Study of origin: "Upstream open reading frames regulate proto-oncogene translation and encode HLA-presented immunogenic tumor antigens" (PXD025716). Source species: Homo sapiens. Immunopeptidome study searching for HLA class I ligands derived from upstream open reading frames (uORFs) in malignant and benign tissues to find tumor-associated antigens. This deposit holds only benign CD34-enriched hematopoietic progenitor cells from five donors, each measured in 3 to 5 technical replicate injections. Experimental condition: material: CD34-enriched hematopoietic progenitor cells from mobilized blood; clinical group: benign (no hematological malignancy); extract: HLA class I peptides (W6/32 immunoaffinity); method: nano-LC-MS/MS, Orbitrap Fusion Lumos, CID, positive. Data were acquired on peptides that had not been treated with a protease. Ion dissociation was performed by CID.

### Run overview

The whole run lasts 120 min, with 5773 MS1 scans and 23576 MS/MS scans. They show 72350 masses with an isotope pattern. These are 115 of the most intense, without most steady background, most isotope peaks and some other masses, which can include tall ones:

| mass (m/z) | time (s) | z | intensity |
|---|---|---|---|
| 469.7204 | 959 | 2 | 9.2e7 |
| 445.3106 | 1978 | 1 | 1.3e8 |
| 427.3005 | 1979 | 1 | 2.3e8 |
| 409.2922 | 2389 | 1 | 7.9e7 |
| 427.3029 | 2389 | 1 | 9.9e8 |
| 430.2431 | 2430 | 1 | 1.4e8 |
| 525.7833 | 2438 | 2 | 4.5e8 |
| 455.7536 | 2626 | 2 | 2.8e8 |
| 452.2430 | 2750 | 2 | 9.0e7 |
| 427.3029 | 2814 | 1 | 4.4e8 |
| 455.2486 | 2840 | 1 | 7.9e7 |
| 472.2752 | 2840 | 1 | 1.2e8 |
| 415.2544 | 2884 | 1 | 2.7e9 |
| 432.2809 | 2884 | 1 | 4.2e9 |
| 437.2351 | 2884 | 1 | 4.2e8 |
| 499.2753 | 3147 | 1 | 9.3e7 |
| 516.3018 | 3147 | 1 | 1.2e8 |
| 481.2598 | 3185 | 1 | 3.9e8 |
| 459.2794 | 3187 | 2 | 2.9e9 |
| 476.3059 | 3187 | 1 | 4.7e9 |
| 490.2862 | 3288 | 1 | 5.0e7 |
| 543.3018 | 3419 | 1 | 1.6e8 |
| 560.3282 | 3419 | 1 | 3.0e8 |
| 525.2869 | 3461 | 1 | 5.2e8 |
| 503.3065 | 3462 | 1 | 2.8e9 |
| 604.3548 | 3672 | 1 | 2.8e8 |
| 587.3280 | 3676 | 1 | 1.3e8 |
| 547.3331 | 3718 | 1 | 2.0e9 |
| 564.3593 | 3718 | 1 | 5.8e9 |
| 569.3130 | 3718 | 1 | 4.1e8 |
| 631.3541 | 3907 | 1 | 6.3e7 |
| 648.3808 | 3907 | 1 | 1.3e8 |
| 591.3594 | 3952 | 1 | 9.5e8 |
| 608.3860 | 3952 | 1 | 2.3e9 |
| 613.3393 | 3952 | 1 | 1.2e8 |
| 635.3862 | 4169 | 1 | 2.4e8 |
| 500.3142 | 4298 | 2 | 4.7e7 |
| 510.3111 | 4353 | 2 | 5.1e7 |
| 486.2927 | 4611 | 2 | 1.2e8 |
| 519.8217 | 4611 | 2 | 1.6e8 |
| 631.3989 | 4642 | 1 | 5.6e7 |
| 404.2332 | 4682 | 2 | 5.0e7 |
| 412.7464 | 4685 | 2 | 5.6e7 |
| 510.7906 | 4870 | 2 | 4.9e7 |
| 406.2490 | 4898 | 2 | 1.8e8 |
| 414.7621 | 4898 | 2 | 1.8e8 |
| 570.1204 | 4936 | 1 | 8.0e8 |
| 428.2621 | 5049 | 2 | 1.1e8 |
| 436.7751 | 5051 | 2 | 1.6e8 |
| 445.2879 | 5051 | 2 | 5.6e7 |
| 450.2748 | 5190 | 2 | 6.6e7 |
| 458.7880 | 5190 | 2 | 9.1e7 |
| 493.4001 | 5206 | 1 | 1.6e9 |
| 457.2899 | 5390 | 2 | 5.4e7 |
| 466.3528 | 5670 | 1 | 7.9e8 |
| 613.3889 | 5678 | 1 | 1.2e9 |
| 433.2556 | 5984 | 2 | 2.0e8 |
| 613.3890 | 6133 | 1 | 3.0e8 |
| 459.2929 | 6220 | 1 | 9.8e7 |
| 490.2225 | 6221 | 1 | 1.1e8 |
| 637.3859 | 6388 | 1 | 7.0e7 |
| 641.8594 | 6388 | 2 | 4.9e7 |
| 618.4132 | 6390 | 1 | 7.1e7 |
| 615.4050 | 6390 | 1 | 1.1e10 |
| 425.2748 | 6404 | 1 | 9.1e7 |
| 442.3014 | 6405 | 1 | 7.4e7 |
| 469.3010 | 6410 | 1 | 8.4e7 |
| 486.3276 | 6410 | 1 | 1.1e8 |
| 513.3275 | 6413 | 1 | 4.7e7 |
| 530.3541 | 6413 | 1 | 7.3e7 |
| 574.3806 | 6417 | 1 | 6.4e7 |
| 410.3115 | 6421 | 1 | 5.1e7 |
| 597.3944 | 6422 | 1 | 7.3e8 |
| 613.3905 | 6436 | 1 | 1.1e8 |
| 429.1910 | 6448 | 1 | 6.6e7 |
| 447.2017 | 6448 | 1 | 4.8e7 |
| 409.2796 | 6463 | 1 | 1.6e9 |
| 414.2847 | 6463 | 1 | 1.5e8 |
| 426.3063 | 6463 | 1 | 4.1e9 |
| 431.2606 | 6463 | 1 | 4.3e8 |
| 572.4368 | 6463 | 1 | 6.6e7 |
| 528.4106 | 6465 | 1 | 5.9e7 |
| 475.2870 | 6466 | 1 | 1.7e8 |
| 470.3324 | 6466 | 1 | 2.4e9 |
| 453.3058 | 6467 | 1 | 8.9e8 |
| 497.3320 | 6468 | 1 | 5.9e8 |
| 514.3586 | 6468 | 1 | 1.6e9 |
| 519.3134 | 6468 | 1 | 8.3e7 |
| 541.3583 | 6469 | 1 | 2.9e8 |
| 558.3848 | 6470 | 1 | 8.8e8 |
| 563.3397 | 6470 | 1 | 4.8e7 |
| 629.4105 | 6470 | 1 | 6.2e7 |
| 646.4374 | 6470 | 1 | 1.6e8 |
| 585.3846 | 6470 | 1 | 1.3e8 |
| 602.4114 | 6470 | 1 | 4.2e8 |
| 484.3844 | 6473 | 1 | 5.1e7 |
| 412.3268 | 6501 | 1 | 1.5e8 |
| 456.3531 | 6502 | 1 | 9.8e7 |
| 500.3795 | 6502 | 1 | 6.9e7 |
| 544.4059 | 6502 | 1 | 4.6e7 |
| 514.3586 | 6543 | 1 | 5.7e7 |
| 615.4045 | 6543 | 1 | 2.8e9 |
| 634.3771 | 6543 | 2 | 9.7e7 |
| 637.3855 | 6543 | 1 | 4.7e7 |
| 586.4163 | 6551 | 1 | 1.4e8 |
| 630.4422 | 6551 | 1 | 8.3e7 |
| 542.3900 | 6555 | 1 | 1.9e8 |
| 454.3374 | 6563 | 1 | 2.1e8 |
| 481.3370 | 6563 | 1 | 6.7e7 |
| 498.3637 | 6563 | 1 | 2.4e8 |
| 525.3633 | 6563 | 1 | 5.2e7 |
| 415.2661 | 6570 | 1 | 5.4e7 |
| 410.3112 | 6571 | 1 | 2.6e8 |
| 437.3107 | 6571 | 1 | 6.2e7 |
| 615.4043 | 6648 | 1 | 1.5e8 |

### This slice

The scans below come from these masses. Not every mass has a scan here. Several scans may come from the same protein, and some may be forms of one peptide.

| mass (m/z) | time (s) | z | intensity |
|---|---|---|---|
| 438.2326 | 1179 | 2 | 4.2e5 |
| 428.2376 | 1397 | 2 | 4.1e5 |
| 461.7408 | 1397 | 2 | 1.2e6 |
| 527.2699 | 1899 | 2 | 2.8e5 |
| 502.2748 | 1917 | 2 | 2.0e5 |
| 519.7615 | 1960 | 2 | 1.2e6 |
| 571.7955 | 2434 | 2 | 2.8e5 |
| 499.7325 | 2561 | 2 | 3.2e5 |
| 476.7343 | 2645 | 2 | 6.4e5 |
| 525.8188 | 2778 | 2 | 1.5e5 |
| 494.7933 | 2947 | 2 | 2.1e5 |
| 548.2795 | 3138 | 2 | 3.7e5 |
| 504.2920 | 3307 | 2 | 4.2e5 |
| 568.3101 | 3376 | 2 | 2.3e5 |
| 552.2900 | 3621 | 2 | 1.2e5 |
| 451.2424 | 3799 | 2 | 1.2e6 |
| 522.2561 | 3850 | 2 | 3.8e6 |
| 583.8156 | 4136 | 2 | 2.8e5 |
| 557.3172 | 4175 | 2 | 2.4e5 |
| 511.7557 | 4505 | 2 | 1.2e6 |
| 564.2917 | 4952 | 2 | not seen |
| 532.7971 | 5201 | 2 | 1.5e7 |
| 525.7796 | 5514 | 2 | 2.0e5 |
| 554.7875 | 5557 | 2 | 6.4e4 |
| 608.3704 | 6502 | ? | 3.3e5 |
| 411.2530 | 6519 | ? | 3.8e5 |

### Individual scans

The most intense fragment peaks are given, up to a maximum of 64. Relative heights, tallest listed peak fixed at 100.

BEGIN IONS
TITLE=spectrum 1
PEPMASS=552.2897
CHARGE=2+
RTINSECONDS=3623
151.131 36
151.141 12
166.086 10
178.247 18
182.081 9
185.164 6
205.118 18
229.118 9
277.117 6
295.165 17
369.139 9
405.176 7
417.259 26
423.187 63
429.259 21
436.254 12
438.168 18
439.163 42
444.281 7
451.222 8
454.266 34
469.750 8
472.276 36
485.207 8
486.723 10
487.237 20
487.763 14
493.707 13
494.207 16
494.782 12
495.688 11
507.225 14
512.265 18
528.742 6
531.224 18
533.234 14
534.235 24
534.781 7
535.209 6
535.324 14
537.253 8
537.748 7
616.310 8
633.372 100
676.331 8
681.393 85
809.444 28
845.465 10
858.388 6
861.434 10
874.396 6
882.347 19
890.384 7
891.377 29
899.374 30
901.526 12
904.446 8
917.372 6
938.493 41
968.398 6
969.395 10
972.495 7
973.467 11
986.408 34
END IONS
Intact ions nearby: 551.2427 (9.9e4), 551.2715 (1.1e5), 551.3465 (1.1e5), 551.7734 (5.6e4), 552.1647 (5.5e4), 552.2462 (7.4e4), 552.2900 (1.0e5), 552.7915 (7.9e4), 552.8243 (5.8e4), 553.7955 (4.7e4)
Peak assignments: y1 +F = 166.086; y3 +QE = 423.187; b6 = 681.393; b7 +Q = 809.444; b8 +E = 938.493; y2-H2O = 277.117; y3-H2O = 405.176; y4-H2O = 533.234; y8-NH3 = 973.467; b5-H2O = 535.324
Sequence: LPQTLQQEF [highly likely, 90%]
From: GATOR2 complex protein WDR59 (WDR59, Q6PJI9)

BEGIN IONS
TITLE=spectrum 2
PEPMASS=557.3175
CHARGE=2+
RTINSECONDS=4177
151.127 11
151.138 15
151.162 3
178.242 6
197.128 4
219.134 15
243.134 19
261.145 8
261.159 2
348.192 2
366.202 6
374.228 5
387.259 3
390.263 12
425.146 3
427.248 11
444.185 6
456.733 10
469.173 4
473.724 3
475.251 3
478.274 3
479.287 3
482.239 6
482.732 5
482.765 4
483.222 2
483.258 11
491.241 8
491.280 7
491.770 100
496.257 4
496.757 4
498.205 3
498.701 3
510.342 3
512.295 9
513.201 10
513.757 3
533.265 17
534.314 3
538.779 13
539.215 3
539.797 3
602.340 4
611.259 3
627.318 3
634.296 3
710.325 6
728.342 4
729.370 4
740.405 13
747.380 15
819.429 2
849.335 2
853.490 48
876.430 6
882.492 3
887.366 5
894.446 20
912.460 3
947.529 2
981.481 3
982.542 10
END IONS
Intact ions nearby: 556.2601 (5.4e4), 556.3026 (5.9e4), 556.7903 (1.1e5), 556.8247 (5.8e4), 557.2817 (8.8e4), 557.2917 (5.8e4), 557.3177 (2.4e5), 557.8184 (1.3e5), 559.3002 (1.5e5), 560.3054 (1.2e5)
Peak assignments: y2 +EL = 261.145; y3 +L = 374.228; y5 +DL = 602.340; b4 = 512.295; b5 +D = 627.318; b6 +L = 740.405; b7 +L = 853.490; b7(2+) = 427.248; b8(2+) +E = 491.770; y2-H2O = 243.134; b8-H2O(2+) = 482.765; b8-NH3(2+) = 483.258
Sequence: NRIQDLLEL [almost certain, 99%]
From: Exportin-T (XPOT, O43592)
Probably mixed in: ERFNSLFSL (2+), giving y2 = 219.134; y3 = 366.202; y4 = 479.287; b5 = 634.296; b6 = 747.380; b7 = 894.446; b8 = 981.481

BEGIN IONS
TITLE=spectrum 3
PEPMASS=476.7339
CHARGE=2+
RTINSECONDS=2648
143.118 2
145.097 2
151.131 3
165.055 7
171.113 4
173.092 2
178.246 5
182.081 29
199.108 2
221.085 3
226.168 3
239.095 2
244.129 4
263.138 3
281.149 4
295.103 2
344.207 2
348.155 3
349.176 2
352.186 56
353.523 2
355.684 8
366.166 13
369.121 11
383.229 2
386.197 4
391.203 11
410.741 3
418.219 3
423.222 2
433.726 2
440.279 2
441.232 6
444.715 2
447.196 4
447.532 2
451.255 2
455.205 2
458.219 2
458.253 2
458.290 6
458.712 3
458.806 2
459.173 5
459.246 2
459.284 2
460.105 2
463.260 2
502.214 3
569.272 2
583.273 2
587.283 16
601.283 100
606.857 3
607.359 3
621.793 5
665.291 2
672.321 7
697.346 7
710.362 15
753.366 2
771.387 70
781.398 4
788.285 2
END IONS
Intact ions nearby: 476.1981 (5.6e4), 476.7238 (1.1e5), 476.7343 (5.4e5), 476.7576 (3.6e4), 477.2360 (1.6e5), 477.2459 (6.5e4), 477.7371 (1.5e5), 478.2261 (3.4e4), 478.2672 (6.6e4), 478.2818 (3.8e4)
Peak assignments: y1 +Y = 182.081; y2 +V = 281.149; y3 +A = 352.186; y4 +V = 451.255; b2 +TA = 173.092; b5 +EEA = 502.214; b6 +V = 601.283; b7 +A = 672.321; b8 +V = 771.387; y2-H2O = 263.138; b6-H2O = 583.273; a2 = 145.097; int AV-CO = 143.118; int AV = 171.113
Sequence: TAEEAVAVY [almost certain, 99%]
From: Pre-mRNA-processing-splicing factor 8 (PRPF8, Q6P2Q9)

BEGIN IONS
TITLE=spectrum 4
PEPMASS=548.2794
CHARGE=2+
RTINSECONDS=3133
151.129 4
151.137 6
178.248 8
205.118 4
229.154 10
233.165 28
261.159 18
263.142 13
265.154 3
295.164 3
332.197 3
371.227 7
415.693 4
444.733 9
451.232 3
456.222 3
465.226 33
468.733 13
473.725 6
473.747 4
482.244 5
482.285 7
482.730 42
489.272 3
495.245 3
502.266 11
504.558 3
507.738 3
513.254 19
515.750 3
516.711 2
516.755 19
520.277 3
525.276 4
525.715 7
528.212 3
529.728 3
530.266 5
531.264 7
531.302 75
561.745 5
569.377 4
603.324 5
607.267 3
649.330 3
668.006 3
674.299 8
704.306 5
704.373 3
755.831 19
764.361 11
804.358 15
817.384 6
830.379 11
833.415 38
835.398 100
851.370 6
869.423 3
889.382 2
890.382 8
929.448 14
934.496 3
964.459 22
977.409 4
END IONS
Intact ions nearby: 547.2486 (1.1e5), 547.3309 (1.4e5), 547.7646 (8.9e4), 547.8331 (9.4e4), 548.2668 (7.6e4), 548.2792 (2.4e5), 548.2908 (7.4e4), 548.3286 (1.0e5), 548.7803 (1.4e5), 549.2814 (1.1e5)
Peak assignments: y2 +ML = 263.142; y5 +RTE = 649.330; y6 +D = 764.361; y7 +A = 835.398; b2 +FL = 261.159; b3 +A = 332.197; b5 +DR = 603.324; b6 +T = 704.373; b7 +E = 833.415; b8 +M = 964.459; b8(2+) = 482.730; y7-H2O = 817.384; b8-H2O(2+) = 473.725; a2 = 233.165
Sequence: FLADRTEML [almost certain, 99%]
From: ASNSD1 upstream open reading frame protein (ASDURF, L0R819)

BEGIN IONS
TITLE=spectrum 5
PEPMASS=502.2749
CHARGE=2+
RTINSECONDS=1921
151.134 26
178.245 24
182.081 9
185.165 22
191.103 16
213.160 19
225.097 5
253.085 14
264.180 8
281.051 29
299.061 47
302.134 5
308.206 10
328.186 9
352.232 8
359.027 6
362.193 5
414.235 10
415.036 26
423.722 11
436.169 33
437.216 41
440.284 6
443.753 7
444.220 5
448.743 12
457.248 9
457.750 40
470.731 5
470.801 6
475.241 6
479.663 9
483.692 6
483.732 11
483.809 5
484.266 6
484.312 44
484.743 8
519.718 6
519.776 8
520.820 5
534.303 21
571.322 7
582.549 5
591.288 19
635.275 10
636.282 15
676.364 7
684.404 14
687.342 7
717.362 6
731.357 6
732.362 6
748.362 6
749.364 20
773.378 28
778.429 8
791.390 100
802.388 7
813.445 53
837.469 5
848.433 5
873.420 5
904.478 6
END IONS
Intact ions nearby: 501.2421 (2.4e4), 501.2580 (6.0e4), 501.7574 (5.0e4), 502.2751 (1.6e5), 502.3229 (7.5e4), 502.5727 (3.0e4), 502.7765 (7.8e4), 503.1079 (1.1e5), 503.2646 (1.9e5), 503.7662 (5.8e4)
Peak assignments: y2 +TA = 191.103; y6 = 676.364; y7 +D = 791.390; y8 +L = 904.478; b2 +VL = 213.160; b3 +D = 328.186; b5 +SR = 571.322; b6 +I = 684.404; b7 +E = 813.445; b8(2+) +T = 457.750; y3-H2O = 302.134; y7-H2O = 773.378; b8-H2O(2+) = 448.743; a2 = 185.165
Sequence: VLDSRIETA [almost certain, 99%]
From: Biorientation of chromosomes in cell division protein 1-like 1 (BOD1L1, Q8NFC6)

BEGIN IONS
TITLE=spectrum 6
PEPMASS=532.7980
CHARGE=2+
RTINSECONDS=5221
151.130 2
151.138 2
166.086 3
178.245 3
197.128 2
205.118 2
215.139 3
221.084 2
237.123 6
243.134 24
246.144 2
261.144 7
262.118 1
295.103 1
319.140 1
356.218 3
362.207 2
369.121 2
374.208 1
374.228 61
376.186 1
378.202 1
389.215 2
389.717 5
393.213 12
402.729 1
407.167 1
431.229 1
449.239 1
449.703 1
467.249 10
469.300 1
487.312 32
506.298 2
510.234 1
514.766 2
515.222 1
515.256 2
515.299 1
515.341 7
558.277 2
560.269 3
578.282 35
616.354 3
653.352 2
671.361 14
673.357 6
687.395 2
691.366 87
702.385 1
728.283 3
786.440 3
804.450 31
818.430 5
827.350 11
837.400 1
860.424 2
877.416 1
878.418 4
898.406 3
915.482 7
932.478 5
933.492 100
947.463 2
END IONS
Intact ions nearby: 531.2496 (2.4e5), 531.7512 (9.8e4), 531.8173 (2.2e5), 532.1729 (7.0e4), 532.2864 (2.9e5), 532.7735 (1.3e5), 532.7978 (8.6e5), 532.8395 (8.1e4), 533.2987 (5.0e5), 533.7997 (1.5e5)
Peak assignments: y2 +EL = 261.144; y3 +L = 374.228; y4 +I = 487.312; y5 +E = 616.354; y6 +A = 687.395; b3 +YLT = 378.202; b4 +A = 449.239; b5 +E = 578.282; b6 +I = 691.366; b7 +L = 804.450; b8 +E = 933.492; y2-H2O = 243.134; y3-H2O = 356.218; y4-H2O = 469.300; b4-H2O = 431.229; b5-H2O = 560.269; b6-H2O = 673.357; b7-H2O = 786.440; b8-H2O = 915.482; int LT-H2O = 197.128; int LT = 215.139
Sequence: YLTAEILEL [almost certain, 99%]
From: Histone H2A type 1-D (H2AC7, P20671) (or a close relative)

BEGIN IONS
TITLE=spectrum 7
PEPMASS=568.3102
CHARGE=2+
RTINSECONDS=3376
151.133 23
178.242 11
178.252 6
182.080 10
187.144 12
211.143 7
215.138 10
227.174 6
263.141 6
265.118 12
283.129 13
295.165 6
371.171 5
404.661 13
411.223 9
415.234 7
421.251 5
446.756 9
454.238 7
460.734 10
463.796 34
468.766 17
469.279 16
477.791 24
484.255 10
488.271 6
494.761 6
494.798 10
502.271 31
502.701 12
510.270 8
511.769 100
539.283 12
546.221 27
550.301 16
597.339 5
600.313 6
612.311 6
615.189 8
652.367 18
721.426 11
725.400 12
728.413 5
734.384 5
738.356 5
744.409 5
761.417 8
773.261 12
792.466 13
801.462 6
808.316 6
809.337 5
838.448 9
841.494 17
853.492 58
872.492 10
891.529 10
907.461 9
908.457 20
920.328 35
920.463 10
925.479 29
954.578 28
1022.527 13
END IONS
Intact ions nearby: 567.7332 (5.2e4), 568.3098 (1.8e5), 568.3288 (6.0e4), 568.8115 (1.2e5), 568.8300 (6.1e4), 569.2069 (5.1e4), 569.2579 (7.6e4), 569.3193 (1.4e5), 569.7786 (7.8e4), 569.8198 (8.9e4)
Peak assignments: y1 +Y = 182.080; y2 +T = 283.129; y3 +K = 411.223; y4 +Q = 539.283; y5 +L = 652.367; y6 +W = 838.448; y7 +S = 925.479; y8 +P = 1022.527; y8(2+) = 511.769; b2 +IP = 211.143; b4 +SW = 484.255; b5 +L = 597.339; b6 +Q = 725.400; b7 +K = 853.492; y2-H2O = 265.118; y7-H2O = 907.461; y7-NH3 = 908.457; y7-H2O(2+) = 454.238; b8-H2O(2+) = 468.766; int PSW = 371.171; int PSWLQ = 612.311
Sequence: IPSWLQKTY [almost certain, 99%]
From: Protein unc-13 homolog D (UNC13D, Q70J99)
Probably mixed in: FPVAGQKLIY (2+), giving y2 = 295.165; b4 = 415.234; b6 = 600.313; y6 = 721.426; b7 = 728.413; y7 = 792.466; b8 = 841.494; y8 = 891.529; b9 = 954.578

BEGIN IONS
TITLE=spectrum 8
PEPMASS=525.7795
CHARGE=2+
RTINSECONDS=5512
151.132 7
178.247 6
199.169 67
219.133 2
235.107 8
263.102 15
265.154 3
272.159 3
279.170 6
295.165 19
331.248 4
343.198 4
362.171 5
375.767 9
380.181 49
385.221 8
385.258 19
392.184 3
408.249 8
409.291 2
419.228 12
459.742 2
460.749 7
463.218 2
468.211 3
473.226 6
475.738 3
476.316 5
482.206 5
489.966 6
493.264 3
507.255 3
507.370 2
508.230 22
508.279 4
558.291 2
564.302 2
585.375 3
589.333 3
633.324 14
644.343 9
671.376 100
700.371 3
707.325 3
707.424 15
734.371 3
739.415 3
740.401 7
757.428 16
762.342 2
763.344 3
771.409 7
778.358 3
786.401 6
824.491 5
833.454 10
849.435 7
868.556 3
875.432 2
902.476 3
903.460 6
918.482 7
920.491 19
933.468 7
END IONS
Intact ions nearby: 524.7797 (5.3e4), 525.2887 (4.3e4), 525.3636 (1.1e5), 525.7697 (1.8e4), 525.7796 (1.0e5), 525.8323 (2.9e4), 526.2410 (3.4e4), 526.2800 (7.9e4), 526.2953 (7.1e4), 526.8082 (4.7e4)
Peak assignments: y2 +FV = 265.154; y3 +D = 380.181; y4 +L = 493.264; y5 +A = 564.302; b5 = 558.291; b6 +L = 671.376; b7 +D = 786.401; b8 +F = 933.468; y3-H2O = 362.171
Sequence: FLPEALDFV [almost certain, 99%]
From: Nucleoporin NUP188 (NUP188, Q5SRE5)
Probably mixed in: ALMNTLLYL (2+), giving y2 = 295.165; y3 = 408.249; b6 = 644.343; b7 = 757.428; b8 = 920.491

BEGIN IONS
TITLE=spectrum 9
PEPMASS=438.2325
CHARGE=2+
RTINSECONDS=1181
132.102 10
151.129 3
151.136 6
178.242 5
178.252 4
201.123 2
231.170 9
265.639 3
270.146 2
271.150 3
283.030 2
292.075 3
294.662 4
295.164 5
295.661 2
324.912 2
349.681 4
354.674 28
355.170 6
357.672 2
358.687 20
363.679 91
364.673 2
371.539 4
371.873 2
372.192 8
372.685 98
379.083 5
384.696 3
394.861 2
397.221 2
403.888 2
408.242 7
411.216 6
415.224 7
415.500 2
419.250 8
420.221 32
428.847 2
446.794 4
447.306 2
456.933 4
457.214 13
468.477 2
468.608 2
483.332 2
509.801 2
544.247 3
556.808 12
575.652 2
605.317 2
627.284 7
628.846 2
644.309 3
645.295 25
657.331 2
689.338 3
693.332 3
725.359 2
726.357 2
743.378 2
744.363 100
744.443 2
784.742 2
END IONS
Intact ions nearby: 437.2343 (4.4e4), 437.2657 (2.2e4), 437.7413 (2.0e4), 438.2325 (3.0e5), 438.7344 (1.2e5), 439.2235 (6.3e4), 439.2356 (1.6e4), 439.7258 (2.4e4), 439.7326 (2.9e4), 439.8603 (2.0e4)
Peak assignments: y1 +L = 132.102; y2 +V = 231.170; y4 +ST = 419.250; y6 +GE = 605.317; b2 +NR = 271.150; b4 +GE = 457.214; b5 +S = 544.247; b6 +T = 645.295; b7 +V = 744.363; b7(2+) = 372.685; b6-H2O = 627.284; b7-H2O = 726.357; b7-H2O(2+) = 363.679; int TV = 201.123
Sequence: NRGESTVL [almost certain, 99%]
From: Golgi-specific brefeldin A-resistance guanine nucleotide exchange factor 1 (GBF1, Q92538)

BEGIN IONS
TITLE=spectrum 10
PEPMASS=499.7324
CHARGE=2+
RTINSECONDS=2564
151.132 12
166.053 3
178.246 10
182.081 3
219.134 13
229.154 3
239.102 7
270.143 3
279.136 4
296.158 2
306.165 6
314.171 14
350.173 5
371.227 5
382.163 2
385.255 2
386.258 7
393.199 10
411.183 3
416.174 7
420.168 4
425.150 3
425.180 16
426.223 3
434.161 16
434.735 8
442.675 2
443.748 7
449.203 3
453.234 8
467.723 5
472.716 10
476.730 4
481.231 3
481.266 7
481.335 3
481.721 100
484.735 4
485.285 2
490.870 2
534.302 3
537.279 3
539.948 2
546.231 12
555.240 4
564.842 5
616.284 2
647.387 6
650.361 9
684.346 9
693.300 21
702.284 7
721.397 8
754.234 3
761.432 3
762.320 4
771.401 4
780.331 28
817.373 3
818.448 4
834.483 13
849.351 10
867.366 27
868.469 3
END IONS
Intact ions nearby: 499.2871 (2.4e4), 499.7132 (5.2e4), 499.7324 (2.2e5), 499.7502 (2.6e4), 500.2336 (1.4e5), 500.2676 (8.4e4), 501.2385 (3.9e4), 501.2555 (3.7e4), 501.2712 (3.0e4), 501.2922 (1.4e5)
Peak assignments: y2 +SL = 219.134; y3 +S = 306.165; y4 +F = 453.234; y8(2+) = 449.203; b5 = 546.231; b6 +F = 693.300; b7 +S = 780.331; b8 +S = 867.366; b7-H2O = 762.320; b8-H2O = 849.351; b8-H2O(2+) = 425.180
Sequence: THSGYFSSL [almost certain, 99%]
From: Insulin-like growth factor 2 mRNA-binding protein 2 (IGF2BP2, Q9Y6M1)
Probably mixed in: THAVQIALM[+15.9949] (2+), giving y1 = 166.053; y2 = 279.136; y3 = 350.173; b5 = 537.279; b6 = 650.361; b7 = 721.397; b8 = 834.483

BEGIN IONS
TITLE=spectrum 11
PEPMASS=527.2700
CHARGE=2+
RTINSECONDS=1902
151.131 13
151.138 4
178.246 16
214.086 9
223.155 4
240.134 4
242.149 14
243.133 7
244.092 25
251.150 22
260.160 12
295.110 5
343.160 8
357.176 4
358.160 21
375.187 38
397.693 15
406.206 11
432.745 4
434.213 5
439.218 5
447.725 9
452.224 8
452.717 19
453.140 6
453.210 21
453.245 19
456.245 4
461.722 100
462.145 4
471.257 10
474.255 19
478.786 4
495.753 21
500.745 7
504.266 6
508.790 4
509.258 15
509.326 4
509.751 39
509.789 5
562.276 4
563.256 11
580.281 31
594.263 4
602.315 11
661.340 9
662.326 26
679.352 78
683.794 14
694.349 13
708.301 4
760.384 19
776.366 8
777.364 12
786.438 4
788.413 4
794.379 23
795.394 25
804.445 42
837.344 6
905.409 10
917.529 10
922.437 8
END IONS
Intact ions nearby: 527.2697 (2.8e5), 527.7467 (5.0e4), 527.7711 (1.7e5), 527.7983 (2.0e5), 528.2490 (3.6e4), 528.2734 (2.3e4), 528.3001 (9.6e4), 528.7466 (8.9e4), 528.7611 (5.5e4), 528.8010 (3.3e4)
Peak assignments: y2 +QL = 260.160; y3 +D = 375.187; y4 +V = 474.255; y5 +Q = 602.315; y7 +SV = 788.413; b4 = 452.224; b5 +Q = 580.281; b6 +V = 679.352; b7 +D = 794.379; b7(2+) = 397.693; b8 +Q = 922.437; b8(2+) = 461.722; y2-H2O = 242.149; y2-NH3 = 243.133; y3-H2O = 357.176; y3-NH3 = 358.160; y4-H2O = 456.245; b4-H2O = 434.213; b5-H2O = 562.276; b5-NH3 = 563.256; b6-H2O = 661.340; b6-NH3 = 662.326; b7-H2O = 776.366; b8-NH3 = 905.409; b8-H2O(2+) = 452.717; b8-NH3(2+) = 453.210; int DQ = 244.092; int QVD = 343.160
Sequence: QHSVQVDQL [almost certain, 99%]
From: NF-kappa-B essential modulator (IKBKG, Q9Y6K9)
Probably mixed in: HLSELNTKL (2+), giving b2 = 251.150; b6 = 694.349; b7 = 795.394; y7 = 804.445; y8 = 917.529

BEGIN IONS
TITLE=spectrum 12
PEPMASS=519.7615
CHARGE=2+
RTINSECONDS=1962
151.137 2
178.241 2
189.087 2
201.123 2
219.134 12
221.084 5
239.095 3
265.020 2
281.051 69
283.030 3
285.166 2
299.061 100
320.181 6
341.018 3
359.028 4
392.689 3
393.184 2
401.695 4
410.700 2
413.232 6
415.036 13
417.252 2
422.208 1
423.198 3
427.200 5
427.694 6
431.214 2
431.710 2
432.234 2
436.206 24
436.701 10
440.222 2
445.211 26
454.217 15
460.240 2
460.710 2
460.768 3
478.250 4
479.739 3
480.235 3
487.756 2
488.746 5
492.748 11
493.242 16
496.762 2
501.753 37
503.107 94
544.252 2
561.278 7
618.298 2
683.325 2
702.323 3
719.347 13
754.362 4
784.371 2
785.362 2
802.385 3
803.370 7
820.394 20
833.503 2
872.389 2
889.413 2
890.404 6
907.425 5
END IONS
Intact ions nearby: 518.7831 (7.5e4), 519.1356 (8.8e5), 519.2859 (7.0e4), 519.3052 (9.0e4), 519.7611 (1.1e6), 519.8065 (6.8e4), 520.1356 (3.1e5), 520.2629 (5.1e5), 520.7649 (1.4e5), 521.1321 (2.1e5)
Peak assignments: y2 +SL = 219.134; y3 +T = 320.181; y5 +GT = 478.250; y7 +FE = 754.362; b2 +QR = 285.166; b3 +F = 432.234; b4 +E = 561.278; b5 +G = 618.298; b6 +T = 719.347; b7 +T = 820.394; b7(2+) = 410.700; b8 +S = 907.425; b8(2+) = 454.217; y2-H2O = 201.123; y5-H2O = 460.240; b4-NH3 = 544.252; b6-NH3 = 702.323; b7-H2O = 802.385; b7-NH3 = 803.370; b7-H2O(2+) = 401.695; b8-H2O = 889.413; b8-NH3 = 890.404; b8-H2O(2+) = 445.211
Sequence: QRFEGTTSL [highly likely, 90%]
From: Vacuolar protein sorting-associated protein 26B (VPS26B, Q4G0F5)

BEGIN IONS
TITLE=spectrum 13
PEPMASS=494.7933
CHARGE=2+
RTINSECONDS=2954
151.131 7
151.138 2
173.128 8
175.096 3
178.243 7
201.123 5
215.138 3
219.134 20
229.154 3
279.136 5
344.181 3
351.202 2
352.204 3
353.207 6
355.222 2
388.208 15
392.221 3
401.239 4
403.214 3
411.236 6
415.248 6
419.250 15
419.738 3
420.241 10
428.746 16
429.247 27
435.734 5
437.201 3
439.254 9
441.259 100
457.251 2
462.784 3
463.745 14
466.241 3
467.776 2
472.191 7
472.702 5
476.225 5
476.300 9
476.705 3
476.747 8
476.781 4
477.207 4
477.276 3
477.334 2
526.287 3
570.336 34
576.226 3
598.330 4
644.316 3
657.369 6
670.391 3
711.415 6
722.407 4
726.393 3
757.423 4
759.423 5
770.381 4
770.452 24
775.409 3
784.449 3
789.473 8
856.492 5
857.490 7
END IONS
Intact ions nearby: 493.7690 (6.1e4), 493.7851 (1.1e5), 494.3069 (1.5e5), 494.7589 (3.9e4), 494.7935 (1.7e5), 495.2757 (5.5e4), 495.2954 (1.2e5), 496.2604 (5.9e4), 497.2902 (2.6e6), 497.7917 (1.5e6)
Peak assignments: y2 +SL = 219.134; y4 +SL = 419.250; b4 = 457.251; b5 +I = 570.336; b6 +S = 657.369; b7 +L = 770.452; b8 +S = 857.490; b8(2+) = 429.247; y2-H2O = 201.123; y4-H2O = 401.239; b8-H2O(2+) = 420.241
Sequence: TRQAISLSL [almost certain, 99%]
From: Tight junction-associated protein 1 (TJAP1, Q5JTD0)

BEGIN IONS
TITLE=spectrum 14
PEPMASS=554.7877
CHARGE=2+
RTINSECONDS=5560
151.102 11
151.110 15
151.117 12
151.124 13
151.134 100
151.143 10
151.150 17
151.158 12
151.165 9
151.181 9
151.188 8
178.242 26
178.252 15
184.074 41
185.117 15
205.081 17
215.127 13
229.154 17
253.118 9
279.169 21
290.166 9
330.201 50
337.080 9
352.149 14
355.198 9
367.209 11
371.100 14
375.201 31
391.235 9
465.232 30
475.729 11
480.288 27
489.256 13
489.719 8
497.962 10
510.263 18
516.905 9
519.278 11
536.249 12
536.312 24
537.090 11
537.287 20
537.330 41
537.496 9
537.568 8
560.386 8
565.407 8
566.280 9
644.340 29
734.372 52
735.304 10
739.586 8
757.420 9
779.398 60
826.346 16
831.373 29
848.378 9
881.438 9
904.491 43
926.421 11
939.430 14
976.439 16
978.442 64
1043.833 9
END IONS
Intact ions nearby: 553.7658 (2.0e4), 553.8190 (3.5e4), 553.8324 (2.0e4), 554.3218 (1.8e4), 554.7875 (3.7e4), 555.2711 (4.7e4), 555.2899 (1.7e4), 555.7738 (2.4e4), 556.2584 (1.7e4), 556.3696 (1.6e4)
Peak assignments: y2 +DA = 205.081; y3 +F = 352.149; y4 +L = 465.232; y5 +T = 566.280; y7 +PA = 734.372; y8 +F = 881.438; b3 +NLF = 375.201; b6 +PAT = 644.340; b7 +L = 757.420; b8 +F = 904.491
Sequence: NLFPATLFDA [almost certain, 99%]
From: Ceruloplasmin (CP, P00450)

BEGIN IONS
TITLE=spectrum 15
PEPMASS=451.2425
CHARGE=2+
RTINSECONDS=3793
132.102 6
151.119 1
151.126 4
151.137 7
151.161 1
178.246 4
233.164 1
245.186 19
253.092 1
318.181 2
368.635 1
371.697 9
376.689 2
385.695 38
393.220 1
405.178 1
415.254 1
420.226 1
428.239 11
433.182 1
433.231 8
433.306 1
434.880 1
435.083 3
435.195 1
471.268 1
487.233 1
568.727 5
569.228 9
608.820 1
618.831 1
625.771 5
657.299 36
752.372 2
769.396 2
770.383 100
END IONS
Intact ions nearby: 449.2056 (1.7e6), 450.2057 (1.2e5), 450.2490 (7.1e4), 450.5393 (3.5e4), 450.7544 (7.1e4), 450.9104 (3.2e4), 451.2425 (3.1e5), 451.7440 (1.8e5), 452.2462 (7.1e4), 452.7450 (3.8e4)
Peak assignments: y1 +L = 132.102; y2 +I = 245.186; b2 +DH = 253.092; b6 = 657.299; b7 +I = 770.383; b7(2+) = 385.695; b4-H2O = 435.195; b7-H2O = 752.372; b7-H2O(2+) = 376.689; int GFI = 318.181
Sequence: DHTVGFIL [highly likely, 90%]
From: Nucleoporin NUP188 (NUP188, Q5SRE5)

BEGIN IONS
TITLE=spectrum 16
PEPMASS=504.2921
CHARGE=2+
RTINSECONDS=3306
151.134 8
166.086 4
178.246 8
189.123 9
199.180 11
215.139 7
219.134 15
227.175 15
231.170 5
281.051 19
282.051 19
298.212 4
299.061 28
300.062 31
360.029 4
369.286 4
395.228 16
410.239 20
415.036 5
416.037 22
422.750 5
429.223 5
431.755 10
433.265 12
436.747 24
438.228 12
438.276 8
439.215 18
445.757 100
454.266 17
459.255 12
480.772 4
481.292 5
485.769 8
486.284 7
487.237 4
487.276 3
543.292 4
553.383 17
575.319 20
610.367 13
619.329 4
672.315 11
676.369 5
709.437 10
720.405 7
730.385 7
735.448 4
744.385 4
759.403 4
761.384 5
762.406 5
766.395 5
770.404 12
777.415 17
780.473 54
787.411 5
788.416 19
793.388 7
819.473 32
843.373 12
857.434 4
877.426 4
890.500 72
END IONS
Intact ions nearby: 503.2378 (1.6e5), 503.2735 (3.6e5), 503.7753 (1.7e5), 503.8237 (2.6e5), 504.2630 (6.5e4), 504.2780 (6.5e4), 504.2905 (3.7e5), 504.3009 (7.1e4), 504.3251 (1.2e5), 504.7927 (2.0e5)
Peak assignments: y2 +LV = 231.170; y4 +TT = 433.265; y6 +GE = 619.329; y7 +F = 766.395; b5 = 575.319; b6 +T = 676.369; b7 +T = 777.415; b8 +L = 890.500; b8(2+) = 445.757; b7-H2O = 759.403; b8-H2O(2+) = 436.747
Sequence: KLFGETTLV [almost certain, 99%]
From: Kinetochore-associated protein 1 (KNTC1, P50748)

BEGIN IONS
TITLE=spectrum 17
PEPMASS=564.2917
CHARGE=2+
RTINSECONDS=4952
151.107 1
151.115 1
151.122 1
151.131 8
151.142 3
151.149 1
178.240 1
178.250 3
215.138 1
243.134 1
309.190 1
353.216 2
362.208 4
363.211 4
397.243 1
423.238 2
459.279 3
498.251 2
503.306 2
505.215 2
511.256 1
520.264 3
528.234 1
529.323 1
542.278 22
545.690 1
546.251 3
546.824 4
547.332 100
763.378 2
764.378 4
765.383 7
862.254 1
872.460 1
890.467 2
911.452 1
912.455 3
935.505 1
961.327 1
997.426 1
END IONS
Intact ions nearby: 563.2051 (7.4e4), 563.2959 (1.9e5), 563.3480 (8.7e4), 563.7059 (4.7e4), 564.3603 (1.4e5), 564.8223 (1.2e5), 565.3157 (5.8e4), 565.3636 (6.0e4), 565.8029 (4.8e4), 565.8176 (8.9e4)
Peak assignments: no assignments
Sequence: no peptide assigned

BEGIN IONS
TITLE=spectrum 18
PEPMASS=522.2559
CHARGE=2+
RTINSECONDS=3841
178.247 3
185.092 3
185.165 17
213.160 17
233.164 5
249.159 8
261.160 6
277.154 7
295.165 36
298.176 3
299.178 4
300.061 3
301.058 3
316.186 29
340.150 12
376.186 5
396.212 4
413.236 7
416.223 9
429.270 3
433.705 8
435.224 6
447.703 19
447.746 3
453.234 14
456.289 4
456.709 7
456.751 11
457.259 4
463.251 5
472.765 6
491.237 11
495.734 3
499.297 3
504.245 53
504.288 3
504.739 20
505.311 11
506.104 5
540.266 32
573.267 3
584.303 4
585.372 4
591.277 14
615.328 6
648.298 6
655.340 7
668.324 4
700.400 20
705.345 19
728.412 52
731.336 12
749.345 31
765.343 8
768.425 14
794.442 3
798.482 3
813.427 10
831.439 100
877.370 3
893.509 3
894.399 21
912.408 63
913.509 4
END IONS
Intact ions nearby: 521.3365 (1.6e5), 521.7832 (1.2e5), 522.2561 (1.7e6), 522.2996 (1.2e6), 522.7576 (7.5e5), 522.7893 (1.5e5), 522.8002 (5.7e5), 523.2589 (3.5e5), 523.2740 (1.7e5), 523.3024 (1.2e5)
Peak assignments: y2 +YL = 295.165; y3 +T = 396.212; y4 +G = 453.234; y5 +S = 540.266; y6 +Q = 668.324; b2 +IF = 261.160; b3 +D = 376.186; b4 +Q = 504.245; b5 +S = 591.277; b6 +G = 648.298; b7 +T = 749.345; b8 +Y = 912.408; y2-H2O = 277.154; y4-H2O = 435.224; y7-H2O = 765.343; b5-H2O = 573.267; b7-H2O = 731.336; b8-H2O = 894.399; a2 = 233.164
Sequence: IFDQSGTYL [almost certain, 99%]
From: Pre-mRNA-processing factor 19 (PRPF19, Q9UMS4)

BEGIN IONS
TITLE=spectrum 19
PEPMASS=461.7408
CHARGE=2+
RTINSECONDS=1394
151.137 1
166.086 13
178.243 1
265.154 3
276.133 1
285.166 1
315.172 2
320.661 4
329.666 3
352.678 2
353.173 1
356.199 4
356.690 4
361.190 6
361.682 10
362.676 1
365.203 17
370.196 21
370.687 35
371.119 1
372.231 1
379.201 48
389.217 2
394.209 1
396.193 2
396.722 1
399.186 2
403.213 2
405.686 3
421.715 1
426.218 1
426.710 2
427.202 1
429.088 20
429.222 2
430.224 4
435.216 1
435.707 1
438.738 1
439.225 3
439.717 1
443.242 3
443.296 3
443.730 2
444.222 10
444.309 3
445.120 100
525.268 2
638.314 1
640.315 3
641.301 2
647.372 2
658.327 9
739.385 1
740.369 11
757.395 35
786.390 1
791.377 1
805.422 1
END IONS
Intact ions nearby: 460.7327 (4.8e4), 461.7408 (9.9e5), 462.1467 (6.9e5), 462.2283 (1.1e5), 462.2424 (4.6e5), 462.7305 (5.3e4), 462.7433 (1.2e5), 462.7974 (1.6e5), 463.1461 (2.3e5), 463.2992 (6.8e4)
Peak assignments: y1 +F = 166.086; y2 +V = 265.154; y3 +N = 379.201; y6 +ATS = 638.314; b2 +QR = 285.166; b6 = 658.327; b6(2+) = 329.666; b7 +V = 757.395; y3-H2O = 361.190; b6-H2O = 640.315; b6-NH3 = 641.301; b6-H2O(2+) = 320.661; b7-H2O = 739.385; b7-NH3 = 740.369; b7-H2O(2+) = 370.196; b7-NH3(2+) = 370.687
Sequence: QRATSNVF [almost certain, 99%]
From: Myosin regulatory light polypeptide 9 (MYL9, P24844) (or a close relative)

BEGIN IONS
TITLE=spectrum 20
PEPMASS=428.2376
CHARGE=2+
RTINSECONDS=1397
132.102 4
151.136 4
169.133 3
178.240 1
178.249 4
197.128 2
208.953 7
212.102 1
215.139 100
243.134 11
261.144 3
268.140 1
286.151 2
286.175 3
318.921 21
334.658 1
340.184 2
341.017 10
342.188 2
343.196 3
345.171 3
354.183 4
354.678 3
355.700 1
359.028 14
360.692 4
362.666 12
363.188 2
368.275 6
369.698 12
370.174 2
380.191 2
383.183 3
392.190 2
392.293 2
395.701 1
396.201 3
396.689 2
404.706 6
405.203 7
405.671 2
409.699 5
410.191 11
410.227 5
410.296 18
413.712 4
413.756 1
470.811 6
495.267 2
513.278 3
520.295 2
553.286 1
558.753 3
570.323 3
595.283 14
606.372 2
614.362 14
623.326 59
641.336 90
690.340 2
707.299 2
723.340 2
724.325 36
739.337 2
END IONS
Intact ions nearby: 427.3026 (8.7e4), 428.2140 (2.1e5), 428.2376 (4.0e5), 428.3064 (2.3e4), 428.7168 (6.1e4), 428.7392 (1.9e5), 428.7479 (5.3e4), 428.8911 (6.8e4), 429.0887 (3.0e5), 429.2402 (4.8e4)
Peak assignments: y2 +PV = 215.139; y3 +A = 286.175; y4 +G = 343.196; y7 +VGA = 570.323; b2 +ER = 286.151; b5 +VGA = 513.278; b7 +GA = 641.336; b8(2+) +P = 369.698; y2-H2O = 197.128; b2-H2O = 268.140; b5-H2O = 495.267; b7-H2O = 623.326; b8-H2O(2+) = 360.692
Sequence: ERVGAGAPV [almost certain, 99%]
From: Histone H2A type 1-D (H2AC7, P20671) (or a close relative)

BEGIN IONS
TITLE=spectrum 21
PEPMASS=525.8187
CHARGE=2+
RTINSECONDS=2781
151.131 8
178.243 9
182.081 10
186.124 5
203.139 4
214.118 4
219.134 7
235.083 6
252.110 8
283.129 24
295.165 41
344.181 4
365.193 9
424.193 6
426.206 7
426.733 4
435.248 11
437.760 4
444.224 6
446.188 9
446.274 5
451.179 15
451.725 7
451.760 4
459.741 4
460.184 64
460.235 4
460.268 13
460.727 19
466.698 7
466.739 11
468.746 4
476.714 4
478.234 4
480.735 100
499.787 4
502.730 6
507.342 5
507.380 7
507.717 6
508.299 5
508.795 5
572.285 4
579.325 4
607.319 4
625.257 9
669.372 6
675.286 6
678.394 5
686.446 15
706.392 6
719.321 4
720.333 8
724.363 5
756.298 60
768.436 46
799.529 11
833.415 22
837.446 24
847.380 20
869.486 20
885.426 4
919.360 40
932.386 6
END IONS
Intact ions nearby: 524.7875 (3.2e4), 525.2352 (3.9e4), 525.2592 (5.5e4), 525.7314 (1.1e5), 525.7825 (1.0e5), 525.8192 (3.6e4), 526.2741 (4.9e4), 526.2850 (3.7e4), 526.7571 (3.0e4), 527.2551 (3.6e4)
Peak assignments: y2 +AL = 203.139; y6 = 686.446; y7 +I = 799.529; b2 +NH = 252.110; b3 +I = 365.193; b5 +LE = 607.319; b8(2+) +KLA = 460.268; b2-NH3 = 235.083; b8-NH3(2+) = 451.760; a5 = 579.325
Sequence: NHILEKLAL [highly likely, 90%]
From: Kinetochore-associated protein 1 (KNTC1, P50748)
Probably mixed in: NVIRDAVTY (2+), giving y1 = 182.081; b2 = 214.118; y2 = 283.129; b6 = 669.372; y6 = 724.363; b7 = 768.436; y7 = 837.446; b8 = 869.486

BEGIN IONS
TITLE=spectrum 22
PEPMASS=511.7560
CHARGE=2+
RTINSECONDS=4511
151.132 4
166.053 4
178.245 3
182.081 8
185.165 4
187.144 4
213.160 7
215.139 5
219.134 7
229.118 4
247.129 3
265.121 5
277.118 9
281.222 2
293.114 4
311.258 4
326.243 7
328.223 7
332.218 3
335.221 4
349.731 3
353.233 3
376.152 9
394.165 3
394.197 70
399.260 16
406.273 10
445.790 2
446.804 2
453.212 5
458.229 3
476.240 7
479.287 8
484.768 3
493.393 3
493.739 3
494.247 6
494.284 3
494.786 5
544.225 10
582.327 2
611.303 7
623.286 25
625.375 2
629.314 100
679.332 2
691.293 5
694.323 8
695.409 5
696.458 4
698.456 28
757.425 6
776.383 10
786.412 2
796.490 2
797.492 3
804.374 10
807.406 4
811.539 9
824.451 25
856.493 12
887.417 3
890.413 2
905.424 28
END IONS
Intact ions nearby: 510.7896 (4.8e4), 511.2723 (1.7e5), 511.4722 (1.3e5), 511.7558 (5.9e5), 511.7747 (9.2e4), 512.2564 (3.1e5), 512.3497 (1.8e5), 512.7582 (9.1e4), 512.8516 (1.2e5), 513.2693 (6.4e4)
Peak assignments: y2 +EV = 247.129; y3 +F = 394.197; y6 +DGI = 679.332; b2 +TI = 215.139; b6 = 629.314; b7 +F = 776.383; b8 +E = 905.424; y2-H2O = 229.118; b6-H2O = 611.303; b8-H2O = 887.417; a2 = 187.144; int FE = 277.118
Sequence: TIEDGIFEV [highly likely, 85%]; something unlisted [less likely, 15%]
From: Heat shock cognate 71 kDa protein (HSPA8, P11142) (or a close relative)
Probably mixed in: VLLPLRVTL (2+), giving b2 = 213.160; b3 = 326.243; y3 = 332.218; y6 = 698.456; y7 = 811.539

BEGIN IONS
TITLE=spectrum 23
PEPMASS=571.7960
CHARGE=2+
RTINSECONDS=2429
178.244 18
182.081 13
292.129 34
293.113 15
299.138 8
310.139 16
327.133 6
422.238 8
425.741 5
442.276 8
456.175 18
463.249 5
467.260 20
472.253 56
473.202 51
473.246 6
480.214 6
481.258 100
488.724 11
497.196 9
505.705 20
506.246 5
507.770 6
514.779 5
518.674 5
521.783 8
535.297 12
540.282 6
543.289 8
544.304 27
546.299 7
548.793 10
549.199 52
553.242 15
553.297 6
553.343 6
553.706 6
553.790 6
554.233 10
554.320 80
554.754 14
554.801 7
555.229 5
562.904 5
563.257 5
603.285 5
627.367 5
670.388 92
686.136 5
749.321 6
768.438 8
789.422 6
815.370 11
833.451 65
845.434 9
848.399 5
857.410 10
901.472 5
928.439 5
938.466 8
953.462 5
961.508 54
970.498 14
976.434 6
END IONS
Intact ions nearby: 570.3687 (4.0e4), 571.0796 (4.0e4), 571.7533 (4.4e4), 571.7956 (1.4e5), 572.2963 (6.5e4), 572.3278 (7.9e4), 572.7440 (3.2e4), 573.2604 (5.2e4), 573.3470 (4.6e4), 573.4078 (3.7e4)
Peak assignments: y1 +Y = 182.081; y2 +Q = 310.139; y3 +Y = 473.202; y6 +REV = 857.410; y7 +I = 970.498; b4 = 442.276; b6 +EV = 670.388; b7 +Y = 833.451; b8 +Q = 961.508; b8(2+) = 481.258; y2-H2O = 292.129; y2-NH3 = 293.113; y3-NH3 = 456.175; y7-NH3 = 953.462; b8-H2O(2+) = 472.253
Sequence: TAIREVYQY [almost certain, 99%]
From: Protein lin-7 homolog A (LIN7A, O14910)

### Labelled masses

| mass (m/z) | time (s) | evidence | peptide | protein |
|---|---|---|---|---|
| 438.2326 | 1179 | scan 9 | NRGESTVL | GBF1 |
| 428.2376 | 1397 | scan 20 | ERVGAGAPV | H2AC7 (or a close relative) |
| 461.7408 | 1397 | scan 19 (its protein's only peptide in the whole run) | QRATSNVF | MYL9 (or a close relative) (rests on one peptide) |
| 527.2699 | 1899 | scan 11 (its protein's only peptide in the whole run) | QHSVQVDQL | IKBKG (rests on one peptide) |
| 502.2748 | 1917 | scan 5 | VLDSRIETA | BOD1L1 |
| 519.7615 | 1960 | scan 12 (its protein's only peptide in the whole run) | QRFEGTTSL | VPS26B (rests on one peptide) |
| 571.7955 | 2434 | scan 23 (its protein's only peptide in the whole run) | TAIREVYQY | LIN7A (rests on one peptide) |
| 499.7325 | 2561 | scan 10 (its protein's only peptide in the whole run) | THSGYFSSL | IGF2BP2 (rests on one peptide) |
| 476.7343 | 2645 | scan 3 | TAEEAVAVY | PRPF8 |
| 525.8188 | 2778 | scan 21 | NHILEKLAL | KNTC1 |
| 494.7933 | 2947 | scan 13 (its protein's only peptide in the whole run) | TRQAISLSL | TJAP1 (rests on one peptide) |
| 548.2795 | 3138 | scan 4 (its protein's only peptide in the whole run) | FLADRTEML | ASDURF (rests on one peptide) |
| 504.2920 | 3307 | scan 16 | KLFGETTLV | KNTC1 |
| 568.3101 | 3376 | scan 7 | IPSWLQKTY | UNC13D |
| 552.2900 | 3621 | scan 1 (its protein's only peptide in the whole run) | LPQTLQQEF | WDR59 (rests on one peptide) |
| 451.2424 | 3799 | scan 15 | DHTVGFIL | NUP188 |
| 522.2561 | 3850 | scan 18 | IFDQSGTYL | PRPF19 |
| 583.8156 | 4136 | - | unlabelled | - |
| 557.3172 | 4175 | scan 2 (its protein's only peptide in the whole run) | NRIQDLLEL | XPOT (rests on one peptide) |
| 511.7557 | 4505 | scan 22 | TIEDGIFEV | HSPA8 (or a close relative) |
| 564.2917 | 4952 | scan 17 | unlabelled | - |
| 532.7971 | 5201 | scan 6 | YLTAEILEL | H2AC7 (or a close relative) |
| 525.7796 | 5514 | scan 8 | FLPEALDFV | NUP188 |
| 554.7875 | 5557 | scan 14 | NLFPATLFDA | CP |
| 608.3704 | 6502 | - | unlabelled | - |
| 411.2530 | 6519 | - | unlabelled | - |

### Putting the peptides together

- Scans 6 and 20: 2 peptides of Histone H2A type 1-D (H2AC7, P20671). These scans cover residues 42-50 and 58-66 of its 130 residues. Each could also come from a close relative.
- Scans 8 and 15: 2 peptides of Nucleoporin NUP188 (NUP188, Q5SRE5). These scans cover residues 1415-1423 and 1450-1457 of its 1749 residues.
- Scans 16 and 21: 2 peptides of Kinetochore-associated protein 1 (KNTC1, P50748). These scans cover residues 432-440 and 1298-1306 of its 2209 residues.